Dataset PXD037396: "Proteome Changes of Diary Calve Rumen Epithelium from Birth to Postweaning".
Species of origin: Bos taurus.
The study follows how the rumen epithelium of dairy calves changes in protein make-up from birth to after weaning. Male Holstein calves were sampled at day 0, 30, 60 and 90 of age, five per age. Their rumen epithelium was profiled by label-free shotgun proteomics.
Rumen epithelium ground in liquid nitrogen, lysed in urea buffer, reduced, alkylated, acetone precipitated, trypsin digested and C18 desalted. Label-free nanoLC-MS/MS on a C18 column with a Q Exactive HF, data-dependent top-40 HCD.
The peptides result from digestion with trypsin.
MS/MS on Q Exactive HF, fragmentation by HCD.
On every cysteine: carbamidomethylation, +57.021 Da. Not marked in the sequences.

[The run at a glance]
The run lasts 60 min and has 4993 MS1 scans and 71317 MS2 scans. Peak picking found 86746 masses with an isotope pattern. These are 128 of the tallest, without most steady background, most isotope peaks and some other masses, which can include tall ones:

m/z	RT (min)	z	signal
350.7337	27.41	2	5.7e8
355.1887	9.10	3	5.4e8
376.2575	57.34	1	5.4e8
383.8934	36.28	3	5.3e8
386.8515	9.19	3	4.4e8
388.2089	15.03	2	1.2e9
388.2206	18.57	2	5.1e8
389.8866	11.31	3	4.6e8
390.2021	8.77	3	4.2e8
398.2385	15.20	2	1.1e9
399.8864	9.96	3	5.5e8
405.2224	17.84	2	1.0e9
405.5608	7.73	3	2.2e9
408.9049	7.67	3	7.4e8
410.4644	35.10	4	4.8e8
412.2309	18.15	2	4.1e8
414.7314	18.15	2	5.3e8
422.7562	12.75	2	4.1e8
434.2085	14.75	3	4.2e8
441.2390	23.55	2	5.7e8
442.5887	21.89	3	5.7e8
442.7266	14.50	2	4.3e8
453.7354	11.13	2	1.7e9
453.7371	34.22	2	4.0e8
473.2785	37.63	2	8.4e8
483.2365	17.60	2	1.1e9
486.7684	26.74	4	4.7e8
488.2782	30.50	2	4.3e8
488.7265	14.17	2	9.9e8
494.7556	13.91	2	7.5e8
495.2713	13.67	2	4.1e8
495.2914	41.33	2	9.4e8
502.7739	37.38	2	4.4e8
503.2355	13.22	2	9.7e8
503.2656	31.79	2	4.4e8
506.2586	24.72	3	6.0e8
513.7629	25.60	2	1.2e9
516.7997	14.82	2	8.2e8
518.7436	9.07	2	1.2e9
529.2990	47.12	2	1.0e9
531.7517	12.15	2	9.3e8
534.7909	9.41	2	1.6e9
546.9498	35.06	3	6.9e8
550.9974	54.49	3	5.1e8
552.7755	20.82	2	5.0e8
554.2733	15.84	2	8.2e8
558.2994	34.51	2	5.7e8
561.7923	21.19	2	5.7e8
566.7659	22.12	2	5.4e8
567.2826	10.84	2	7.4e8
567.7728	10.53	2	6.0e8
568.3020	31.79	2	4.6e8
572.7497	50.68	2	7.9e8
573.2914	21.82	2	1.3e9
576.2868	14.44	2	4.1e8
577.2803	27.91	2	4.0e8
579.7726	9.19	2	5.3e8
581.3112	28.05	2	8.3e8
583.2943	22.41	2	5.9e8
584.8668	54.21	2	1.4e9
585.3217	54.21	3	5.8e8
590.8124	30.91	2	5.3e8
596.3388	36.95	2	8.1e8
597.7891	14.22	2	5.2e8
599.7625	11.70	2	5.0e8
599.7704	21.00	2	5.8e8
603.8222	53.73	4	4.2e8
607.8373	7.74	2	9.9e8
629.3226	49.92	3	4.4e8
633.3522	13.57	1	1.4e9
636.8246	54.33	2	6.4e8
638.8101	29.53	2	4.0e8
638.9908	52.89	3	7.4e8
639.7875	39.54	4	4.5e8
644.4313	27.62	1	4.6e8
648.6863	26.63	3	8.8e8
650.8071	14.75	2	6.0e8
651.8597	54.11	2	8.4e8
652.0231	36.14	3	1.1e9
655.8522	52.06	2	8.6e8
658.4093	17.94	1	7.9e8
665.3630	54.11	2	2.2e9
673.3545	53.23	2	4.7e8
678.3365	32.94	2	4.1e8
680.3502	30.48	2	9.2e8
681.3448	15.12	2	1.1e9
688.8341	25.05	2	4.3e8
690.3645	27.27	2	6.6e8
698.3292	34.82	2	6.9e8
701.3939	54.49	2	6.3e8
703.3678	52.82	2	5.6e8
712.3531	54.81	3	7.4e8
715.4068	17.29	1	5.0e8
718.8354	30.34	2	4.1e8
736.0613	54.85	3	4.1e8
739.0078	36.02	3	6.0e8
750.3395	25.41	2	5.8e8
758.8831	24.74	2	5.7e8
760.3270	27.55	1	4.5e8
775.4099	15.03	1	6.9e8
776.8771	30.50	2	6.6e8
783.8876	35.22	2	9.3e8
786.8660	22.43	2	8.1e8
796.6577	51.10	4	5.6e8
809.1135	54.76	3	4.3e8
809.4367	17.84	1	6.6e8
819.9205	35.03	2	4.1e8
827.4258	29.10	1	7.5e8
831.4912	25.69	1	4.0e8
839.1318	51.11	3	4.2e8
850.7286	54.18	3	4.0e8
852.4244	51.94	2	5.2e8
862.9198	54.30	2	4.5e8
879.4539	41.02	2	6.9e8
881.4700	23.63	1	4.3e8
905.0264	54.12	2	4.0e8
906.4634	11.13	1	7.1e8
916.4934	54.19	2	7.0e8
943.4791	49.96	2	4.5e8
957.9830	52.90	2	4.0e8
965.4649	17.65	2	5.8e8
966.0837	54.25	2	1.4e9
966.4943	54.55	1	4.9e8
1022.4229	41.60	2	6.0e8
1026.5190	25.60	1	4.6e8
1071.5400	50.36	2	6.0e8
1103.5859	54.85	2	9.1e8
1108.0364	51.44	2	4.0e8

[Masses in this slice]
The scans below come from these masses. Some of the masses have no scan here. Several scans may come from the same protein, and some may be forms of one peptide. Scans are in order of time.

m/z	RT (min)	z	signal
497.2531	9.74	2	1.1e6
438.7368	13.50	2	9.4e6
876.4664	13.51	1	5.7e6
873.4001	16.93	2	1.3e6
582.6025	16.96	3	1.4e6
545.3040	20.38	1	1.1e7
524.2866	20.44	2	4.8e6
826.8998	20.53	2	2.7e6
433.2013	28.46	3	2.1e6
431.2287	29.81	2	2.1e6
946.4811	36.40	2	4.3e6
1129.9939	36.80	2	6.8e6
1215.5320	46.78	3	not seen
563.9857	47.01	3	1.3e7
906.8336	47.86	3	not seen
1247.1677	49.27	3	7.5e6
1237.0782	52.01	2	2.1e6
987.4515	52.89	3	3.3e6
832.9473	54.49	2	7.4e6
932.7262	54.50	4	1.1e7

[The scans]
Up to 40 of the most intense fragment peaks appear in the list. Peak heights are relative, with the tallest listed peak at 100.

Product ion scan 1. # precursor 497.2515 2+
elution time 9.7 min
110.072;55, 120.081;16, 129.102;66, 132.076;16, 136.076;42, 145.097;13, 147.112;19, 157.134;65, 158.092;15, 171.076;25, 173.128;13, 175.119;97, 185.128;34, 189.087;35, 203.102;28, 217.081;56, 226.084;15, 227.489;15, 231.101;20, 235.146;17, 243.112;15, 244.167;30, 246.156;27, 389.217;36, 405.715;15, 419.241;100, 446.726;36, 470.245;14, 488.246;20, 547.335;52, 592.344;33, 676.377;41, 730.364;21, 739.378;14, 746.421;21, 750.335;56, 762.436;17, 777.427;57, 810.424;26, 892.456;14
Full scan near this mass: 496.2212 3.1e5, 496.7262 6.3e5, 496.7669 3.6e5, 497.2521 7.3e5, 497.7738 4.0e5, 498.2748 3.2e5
Ranked matches:
1. TDTEKPFR (99%)
Source protein: Thyroid hormone receptor associated protein 3 (THRAP3, A0A3Q1NI32)
Peak identities:
  120.081 Imm-F
  158.092 y1-NH3
  175.119 y1
  189.087 a2
  217.081 b2
  389.217 y6^2
  419.241 y3
  446.726 y7^2
  488.246 p-H2O^2
  547.335 y4
  676.377 y5
  777.427 y6
  892.456 y7

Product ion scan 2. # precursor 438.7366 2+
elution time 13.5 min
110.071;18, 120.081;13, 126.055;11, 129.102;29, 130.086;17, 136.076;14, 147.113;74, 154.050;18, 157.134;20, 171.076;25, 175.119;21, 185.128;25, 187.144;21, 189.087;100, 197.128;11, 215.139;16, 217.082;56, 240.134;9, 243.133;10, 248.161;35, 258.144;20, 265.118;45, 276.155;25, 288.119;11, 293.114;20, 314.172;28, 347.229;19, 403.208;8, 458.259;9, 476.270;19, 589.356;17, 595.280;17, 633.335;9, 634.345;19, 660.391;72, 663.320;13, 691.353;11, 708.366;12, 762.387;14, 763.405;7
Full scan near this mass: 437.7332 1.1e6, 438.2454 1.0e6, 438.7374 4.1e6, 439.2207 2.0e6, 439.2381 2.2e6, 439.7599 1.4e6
Ranked matches:
1. SEALEVTK (99%)
Source protein: Dihydrodiol dehydrogenase 3 (P52898)
Peak identities:
  129.102 y1-H2O
  130.086 y1-NH3
  147.113 y1
  157.134 internal AL-CO
  185.128 internal AL
  189.087 a2
  215.139 internal LE-CO
  217.082 b2
  243.133 internal LE
  248.161 y2
  288.119 b3
  314.172 internal EAL
  347.229 y3
  458.259 y4-H2O
  476.270 y4
  589.356 y5
  660.391 y6

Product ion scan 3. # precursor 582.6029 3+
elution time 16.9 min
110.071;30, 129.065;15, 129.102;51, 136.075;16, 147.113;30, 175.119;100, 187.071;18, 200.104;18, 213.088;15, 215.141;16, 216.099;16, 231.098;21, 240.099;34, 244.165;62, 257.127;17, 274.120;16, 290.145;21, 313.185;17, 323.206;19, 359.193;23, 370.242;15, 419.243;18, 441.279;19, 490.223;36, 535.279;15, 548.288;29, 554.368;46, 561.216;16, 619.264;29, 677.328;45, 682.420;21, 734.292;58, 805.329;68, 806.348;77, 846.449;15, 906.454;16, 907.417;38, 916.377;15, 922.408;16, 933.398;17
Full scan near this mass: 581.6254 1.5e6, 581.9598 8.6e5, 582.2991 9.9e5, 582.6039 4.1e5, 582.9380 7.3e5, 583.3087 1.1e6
Ranked matches:
1. KHNLCGETEEEMIR (90%)
Source protein: Glutathione S-transferase Mu 1 (GSTM1, Q9N0V4)
Peak identities:
  110.071 Imm-H
  175.119 y1
  419.243 y3
  548.288 y4
  677.328 y5
  907.417 y7

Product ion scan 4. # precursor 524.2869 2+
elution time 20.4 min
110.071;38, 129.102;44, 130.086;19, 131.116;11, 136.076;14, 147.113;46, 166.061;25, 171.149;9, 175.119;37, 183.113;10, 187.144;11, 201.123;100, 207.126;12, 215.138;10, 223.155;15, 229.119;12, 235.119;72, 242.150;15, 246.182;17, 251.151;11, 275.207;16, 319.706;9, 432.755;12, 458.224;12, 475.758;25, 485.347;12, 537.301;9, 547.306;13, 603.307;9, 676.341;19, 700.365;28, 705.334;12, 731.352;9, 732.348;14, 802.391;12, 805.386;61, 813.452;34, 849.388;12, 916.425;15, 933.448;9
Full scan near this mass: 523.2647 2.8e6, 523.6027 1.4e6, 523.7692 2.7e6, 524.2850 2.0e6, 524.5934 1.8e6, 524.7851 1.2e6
Ranked matches:
1. PHIYGYAVK (99%)
Source protein: Methyltransferase like 7A (METTL7A, Q3MHK8)
Peak identities:
  110.071 Imm-H
  129.102 y1-H2O
  130.086 y1-NH3
  136.076 Imm-Y
  147.113 y1
  207.126 a2
  235.119 b2
  246.182 y2
  475.758 y8^2
  537.301 y5
  700.365 y6
  731.352 b6
  802.391 b7
  813.452 y7

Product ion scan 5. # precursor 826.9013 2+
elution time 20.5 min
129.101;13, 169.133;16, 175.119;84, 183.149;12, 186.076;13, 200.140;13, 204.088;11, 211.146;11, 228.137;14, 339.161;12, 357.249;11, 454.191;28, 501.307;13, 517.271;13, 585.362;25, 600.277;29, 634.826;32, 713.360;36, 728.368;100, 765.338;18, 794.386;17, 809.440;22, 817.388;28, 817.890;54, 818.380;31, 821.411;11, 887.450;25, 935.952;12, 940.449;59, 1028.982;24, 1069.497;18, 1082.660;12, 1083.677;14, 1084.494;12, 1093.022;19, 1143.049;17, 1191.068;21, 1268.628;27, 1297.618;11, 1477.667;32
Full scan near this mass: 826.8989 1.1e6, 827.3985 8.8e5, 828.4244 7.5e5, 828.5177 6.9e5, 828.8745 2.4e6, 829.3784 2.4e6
Ranked matches:
1. QVQDLEPDPGSPGSAR (90%)
Source protein: ADP-ribosylhydrolase ARH3 (ADPRS, Q3SYV9)
Peak identities:
  175.119 y1
  200.140 a2
  228.137 b2
  339.161 b3-NH3
  454.191 b4-NH3
  713.360 b6
  728.368 y8
  817.890 p-H2O^2
  818.380 p-NH3^2
  940.449 y10
  1069.497 y11
  1297.618 y13

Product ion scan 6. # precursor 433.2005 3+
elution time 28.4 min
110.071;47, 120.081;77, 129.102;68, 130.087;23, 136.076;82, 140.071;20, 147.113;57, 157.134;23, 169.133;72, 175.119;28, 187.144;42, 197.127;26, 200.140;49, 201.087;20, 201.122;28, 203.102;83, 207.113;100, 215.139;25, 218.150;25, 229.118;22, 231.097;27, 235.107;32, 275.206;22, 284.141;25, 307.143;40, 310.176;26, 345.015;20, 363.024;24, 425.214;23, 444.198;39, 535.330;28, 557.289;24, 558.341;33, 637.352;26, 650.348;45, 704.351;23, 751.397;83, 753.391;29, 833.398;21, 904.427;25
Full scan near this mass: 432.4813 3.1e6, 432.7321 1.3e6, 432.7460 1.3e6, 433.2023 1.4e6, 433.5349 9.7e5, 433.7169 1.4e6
Ranked matches:
1. TEYAEFLHCK (99%)
Source protein: Dynamin-2 (DNM2, A6H7I5) (or a close relative)
Peak identities:
  110.071 Imm-H
  120.081 Imm-F
  129.102 y1-H2O
  130.087 y1-NH3
  136.076 Imm-Y
  147.113 y1
  203.102 a2
  231.097 b2
  307.143 y2
  444.198 y3
  557.289 y4
  704.351 y5
  833.398 y6
  904.427 y7

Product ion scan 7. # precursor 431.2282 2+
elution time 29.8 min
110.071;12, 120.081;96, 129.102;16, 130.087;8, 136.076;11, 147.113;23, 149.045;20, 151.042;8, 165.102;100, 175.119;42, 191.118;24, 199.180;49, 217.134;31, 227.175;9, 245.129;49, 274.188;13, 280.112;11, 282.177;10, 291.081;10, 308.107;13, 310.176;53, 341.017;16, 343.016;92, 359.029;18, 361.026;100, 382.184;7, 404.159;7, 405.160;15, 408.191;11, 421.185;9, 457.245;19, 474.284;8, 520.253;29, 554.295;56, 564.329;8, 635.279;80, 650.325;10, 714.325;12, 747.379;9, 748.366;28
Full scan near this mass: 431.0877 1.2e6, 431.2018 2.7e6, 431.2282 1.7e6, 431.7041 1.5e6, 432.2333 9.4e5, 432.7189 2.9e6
Ranked matches:
1. LLDVMDR (99%)
Source protein: Interferon regulatory factor 6 (IRF6, Q08DD6)
Peak identities:
  175.119 y1
  199.180 a2
  227.175 b2
  404.159 y3-NH3
  421.185 y3
  520.253 y4
  554.295 b5-H2O
  635.279 y5
  748.366 y6

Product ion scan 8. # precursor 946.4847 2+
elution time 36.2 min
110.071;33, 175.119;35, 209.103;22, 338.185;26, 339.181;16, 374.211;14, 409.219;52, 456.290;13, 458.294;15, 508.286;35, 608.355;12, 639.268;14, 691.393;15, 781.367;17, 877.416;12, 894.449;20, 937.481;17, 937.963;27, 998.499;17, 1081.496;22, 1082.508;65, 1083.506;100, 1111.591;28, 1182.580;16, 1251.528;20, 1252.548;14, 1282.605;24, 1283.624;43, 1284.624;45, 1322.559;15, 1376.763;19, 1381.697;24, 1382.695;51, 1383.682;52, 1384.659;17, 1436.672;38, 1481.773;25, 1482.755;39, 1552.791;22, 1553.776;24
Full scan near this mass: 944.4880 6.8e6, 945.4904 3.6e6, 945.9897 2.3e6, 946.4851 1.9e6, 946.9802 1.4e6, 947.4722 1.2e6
Ranked matches:
1. VLSRPNAMELPSMYQR (90%)
Source protein: Prohibitin-2 (PHB2, Q2HJ97)
Peak identities:
  175.119 y1
  456.290 b4
  781.367 y6
  877.416 y7-NH3
  894.449 y7
  937.481 p-H2O^2
  937.963 p-NH3^2
  998.499 b9
  1111.591 b10
  1436.672 y12

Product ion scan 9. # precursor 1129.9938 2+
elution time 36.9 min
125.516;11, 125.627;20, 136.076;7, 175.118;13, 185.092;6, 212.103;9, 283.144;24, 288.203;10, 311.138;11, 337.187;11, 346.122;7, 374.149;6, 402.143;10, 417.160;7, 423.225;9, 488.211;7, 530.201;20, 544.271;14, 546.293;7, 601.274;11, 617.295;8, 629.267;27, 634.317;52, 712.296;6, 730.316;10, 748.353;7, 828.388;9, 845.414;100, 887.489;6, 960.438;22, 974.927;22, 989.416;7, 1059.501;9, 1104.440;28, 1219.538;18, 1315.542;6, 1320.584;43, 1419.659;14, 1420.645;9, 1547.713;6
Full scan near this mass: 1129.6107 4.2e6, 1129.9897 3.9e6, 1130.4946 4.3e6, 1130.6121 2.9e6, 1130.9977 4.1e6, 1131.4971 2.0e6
Ranked matches:
1. FYPSGCQVTCVDPNPNFEK (99%)
Source protein: Methyltransferase like 7A (METTL7A, Q3MHK8)
Peak identities:
  136.076 Imm-Y
  185.092 internal PS
  212.103 internal PN
  283.144 a2
  311.138 b2
  402.143 internal PSGC
  423.225 y3
  488.211 internal PNFE
  530.201 internal PSGCQ
  617.295 y5-NH3
  629.267 internal PSGCQV
  634.317 y5
  748.353 y6
  828.388 y7-NH3
  845.414 y7
  960.438 y8
  974.927 y17^2
  1059.501 y9
  1219.538 y10
  1320.584 y11
  1419.659 y12
  1547.713 y13

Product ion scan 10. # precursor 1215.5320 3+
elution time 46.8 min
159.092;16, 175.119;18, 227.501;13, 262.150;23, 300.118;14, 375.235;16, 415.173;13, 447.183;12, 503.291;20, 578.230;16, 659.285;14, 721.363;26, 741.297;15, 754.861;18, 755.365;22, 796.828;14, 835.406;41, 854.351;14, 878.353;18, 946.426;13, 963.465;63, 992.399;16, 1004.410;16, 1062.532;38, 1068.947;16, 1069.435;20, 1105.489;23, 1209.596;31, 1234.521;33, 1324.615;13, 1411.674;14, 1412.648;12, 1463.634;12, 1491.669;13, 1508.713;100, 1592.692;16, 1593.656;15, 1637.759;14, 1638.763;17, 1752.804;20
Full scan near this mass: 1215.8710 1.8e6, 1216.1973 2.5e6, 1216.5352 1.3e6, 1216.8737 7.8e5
Ranked matches:
1. GGYHYYHNLETQEGGWDEPSDFVQNSMQLSR (99%)
Source protein: Ras GTPase-activating-like protein IQGAP1 (IQGAP1, A0A3Q1MIB0)
Peak identities:
  159.092 Imm-W
  175.119 y1
  262.150 y2
  300.118 internal PSD
  375.235 y3
  415.173 b4
  447.183 internal PSDF
  503.291 y4
  578.230 b5
  659.285 b11-H2O^2
  721.363 y6
  741.297 b6
  754.861 y13^2
  755.365 y13^2+i
  796.828 b13^2
  835.406 y7
  878.353 b7
  946.426 y8-NH3
  963.465 y8
  992.399 b8
  1004.410 b17^2
  1062.532 y9
  1068.947 b18^2
  1105.489 b9
  1209.596 y10
  1234.521 b10
  1324.615 y11
  1411.674 y12
  1463.634 b12
  1491.669 y13-NH3
  1508.713 y13
  1592.692 b13
  1637.759 y14
  1638.763 y14+i
  1752.804 y15

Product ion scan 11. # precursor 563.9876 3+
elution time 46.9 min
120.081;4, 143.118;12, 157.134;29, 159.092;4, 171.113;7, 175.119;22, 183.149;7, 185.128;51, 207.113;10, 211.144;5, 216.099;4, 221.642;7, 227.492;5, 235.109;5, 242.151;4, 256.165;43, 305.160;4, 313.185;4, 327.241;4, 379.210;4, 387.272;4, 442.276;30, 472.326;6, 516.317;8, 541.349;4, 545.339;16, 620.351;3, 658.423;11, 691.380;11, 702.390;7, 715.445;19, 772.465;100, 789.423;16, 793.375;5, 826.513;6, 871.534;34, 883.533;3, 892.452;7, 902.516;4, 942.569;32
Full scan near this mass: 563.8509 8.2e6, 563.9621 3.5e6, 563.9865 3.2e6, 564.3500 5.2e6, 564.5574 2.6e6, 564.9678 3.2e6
Ranked matches:
1. LQHLQAPLSWELVR (99%)
Source protein: Methyltransferase like 7A (METTL7A, Q3MHK8)
Peak identities:
  159.092 Imm-W
  175.119 y1
  242.151 b2
  379.210 b3
  387.272 y3
  516.317 y4
  620.351 b5
  691.380 b6
  702.390 y5
  789.423 y6
  902.516 y7

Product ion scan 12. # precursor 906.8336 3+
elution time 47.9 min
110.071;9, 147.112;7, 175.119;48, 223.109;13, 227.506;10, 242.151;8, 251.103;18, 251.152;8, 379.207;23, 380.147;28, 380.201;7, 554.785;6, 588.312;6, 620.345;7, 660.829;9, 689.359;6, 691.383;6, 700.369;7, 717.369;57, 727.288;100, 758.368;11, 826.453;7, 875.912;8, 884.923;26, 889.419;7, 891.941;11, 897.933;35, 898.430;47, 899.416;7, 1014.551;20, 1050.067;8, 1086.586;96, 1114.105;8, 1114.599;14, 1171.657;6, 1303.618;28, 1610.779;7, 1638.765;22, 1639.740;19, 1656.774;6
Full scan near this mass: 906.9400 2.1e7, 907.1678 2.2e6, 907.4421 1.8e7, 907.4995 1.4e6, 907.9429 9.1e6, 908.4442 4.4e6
Against scan 11, the neutral mass is about 1028.54 Da heavier. Recurring here: that scan's b2, b3, b5 and b6.
Ranked matches:
1. LQHLQAPLSWELVRPHIYGYAVK (90%)
Source protein: Methyltransferase like 7A (METTL7A, Q3MHK8)
Peak identities:
  110.071 Imm-H
  147.112 y1
  242.151 b2
  379.207 b3
  620.345 b5
  691.383 b6
  700.369 y6
  826.453 y21^3
  1014.551 y17^2
  1050.067 y18^2
  1114.105 y19^2
  1114.599 y19^2+i

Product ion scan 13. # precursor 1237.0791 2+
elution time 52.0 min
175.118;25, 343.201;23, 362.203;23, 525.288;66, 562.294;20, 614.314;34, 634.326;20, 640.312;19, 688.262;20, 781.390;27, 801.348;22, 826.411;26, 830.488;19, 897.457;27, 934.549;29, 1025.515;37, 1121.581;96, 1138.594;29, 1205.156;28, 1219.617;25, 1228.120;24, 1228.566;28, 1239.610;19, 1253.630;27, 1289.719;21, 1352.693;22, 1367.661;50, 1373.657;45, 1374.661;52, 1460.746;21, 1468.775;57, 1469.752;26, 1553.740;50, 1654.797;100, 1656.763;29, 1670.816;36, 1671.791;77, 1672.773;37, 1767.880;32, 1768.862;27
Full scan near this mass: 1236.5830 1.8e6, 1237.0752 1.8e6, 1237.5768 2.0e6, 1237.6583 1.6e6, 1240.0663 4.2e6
Ranked matches:
1. AENNEFITWNDIQASVDHVNR picked at isotope +1 (75%)
2. AENN[Deamidated]EFITWNDIQASVDHVNR (10%)
3. AEN[Deamidated]NEFITWNDIQASVDHVNR (10%)
The extra dalton could be deamidation or an isotope peak.
Source protein: Ras GTPase-activating-like protein IQGAP1 (IQGAP1, A0A3Q1MIB0)
Peak identities (best match):
  175.118 y1
  525.288 y4
  640.312 y5
  688.262 b6-NH3
  801.348 b7-NH3
  826.411 y7
  897.457 y8
  1025.515 y9
  1121.581 y10-NH3
  1138.594 y10
  1253.630 y11
  1367.661 y12
  1553.740 y13
  1654.797 y14
  1767.880 y15

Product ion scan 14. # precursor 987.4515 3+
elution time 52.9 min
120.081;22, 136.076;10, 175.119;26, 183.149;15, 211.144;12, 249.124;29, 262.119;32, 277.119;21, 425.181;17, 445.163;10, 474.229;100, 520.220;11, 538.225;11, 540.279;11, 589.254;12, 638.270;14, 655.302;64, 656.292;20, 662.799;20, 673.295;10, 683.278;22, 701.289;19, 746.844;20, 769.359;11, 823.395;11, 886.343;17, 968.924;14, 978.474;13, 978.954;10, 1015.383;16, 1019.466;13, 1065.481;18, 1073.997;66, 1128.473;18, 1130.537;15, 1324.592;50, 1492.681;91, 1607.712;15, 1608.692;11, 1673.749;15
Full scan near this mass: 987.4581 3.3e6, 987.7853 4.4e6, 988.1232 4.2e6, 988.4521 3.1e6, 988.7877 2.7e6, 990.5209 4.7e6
Ranked matches:
1. EFFNYLPLSNQDPAPVLECHDPSDR (99%)
Source protein: Propionyl-CoA carboxylase beta chain, mitochondrial (PCCB, Q2TBR0)
Peak identities:
  120.081 Imm-F
  136.076 Imm-Y
  175.119 y1
  183.149 internal LP-CO
  211.144 internal LP
  249.124 a2
  262.119 internal FN
  277.119 b2
  425.181 internal FNY
  474.229 y4
  520.220 b4-H2O
  538.225 b4
  540.279 internal PLSNQ
  589.254 y5
  655.302 internal PLSNQD
  662.799 y11^2
  673.295 a5
  683.278 b5-H2O
  701.289 b5
  746.844 y13^2
  886.343 y7
  968.924 y17^2
  1015.383 y8
  1065.481 y19-NH3^2
  1073.997 y19^2
  1128.473 y9
  1130.537 y20^2
  1324.592 y11
  1492.681 y13
  1607.712 y14

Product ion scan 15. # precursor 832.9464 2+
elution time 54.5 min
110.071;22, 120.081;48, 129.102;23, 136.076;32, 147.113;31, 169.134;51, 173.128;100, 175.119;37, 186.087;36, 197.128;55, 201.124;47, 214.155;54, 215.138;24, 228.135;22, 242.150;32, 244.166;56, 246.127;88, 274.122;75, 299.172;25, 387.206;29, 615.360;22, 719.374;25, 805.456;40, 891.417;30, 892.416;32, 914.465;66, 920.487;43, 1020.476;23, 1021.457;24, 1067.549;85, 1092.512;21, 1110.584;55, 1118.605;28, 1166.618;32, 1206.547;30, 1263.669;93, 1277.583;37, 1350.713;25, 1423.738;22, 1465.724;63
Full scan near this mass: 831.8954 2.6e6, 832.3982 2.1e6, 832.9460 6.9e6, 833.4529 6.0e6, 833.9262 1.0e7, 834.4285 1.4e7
Ranked matches:
1. QLSAFGEYVAEILPK (90%)
Source protein: NADH dehydrogenase [ubiquinone] iron-sulfur protein 3, mitochondrial (NDUFS3, P23709)
Peak identities:
  120.081 Imm-F
  129.102 y1-H2O
  136.076 Imm-Y
  147.113 y1
  214.155 a2
  242.150 b2
  244.166 y2
  1118.605 y10
  1423.738 y13

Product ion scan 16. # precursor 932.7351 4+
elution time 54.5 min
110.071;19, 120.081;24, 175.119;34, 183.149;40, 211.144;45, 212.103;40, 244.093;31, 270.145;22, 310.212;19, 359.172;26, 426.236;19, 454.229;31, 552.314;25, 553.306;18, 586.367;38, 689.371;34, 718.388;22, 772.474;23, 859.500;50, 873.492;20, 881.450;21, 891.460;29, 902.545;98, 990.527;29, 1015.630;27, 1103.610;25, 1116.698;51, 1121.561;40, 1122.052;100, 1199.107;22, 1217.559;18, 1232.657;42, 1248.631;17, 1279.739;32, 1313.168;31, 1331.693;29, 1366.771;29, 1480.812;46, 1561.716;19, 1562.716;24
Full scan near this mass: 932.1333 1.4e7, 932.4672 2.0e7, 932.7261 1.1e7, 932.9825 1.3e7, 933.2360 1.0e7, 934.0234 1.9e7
Ranked matches:
1. ELATLQQQSPEHSLTHPELSVAVEMLSSVALINR (60%)
Source protein: Ras GTPase-activating-like protein IQGAP1 (IQGAP1, A0A3Q1MIB0), if the peptide is right
Peak identities:
  110.071 Imm-H
  175.119 y1
  552.314 y10^2
  586.367 y5
  772.474 y7
  859.500 y8
  1103.610 y10
  1199.107 b22^2
  1232.657 y11
  1248.631 b23^2
  1313.168 b24^2

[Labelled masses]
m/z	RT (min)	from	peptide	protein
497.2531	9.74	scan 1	TDTEKPFR	THRAP3
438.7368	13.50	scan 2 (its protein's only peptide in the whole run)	SEALEVTK	Dihydrodiol dehydrogenase 3 (P52898) (rests on one peptide)
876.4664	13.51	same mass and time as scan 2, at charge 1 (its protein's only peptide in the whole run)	SEALEVTK	Dihydrodiol dehydrogenase 3 (P52898) (rests on one peptide)
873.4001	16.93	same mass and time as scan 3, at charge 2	KHNLCGETEEEMIR	GSTM1
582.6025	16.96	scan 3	KHNLCGETEEEMIR	GSTM1
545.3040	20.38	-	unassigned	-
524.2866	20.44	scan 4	PHIYGYAVK	METTL7A
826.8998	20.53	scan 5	QVQDLEPDPGSPGSAR	ADPRS
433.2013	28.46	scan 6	TEYAEFLHCK	DNM2 (or a close relative)
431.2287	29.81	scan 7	LLDVMDR	IRF6
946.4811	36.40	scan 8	VLSRPNAMELPSMYQR	PHB2
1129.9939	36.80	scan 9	FYPSGCQVTCVDPNPNFEK	METTL7A
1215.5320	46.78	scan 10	GGYHYYHNLETQEGGWDEPSDFVQNSMQLSR	IQGAP1
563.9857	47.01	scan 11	LQHLQAPLSWELVR	METTL7A
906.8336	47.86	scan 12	LQHLQAPLSWELVRPHIYGYAVK	METTL7A
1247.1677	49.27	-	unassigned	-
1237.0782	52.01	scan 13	AENNEFITWNDIQASVDHVNR picked at isotope +1 (uncertain)	IQGAP1
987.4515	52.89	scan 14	EFFNYLPLSNQDPAPVLECHDPSDR	PCCB
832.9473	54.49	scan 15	QLSAFGEYVAEILPK	NDUFS3
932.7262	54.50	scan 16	ELATLQQQSPEHSLTHPELSVAVEMLSSVALINR (uncertain)	IQGAP1, if the peptide is right

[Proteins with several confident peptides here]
- Scans 4, 9, 11 and 12: 4 peptides of Methyltransferase like 7A (METTL7A, Q3MHK8). These scans cover residues 87-105 and 222-244 of its 244 residues.
- Scans 10 and 13: 2 peptides of Ras GTPase-activating-like protein IQGAP1 (IQGAP1, A0A3Q1MIB0). These scans cover residues 510-530 and 692-722 of its 1657 residues. Scan 16 may belong here too.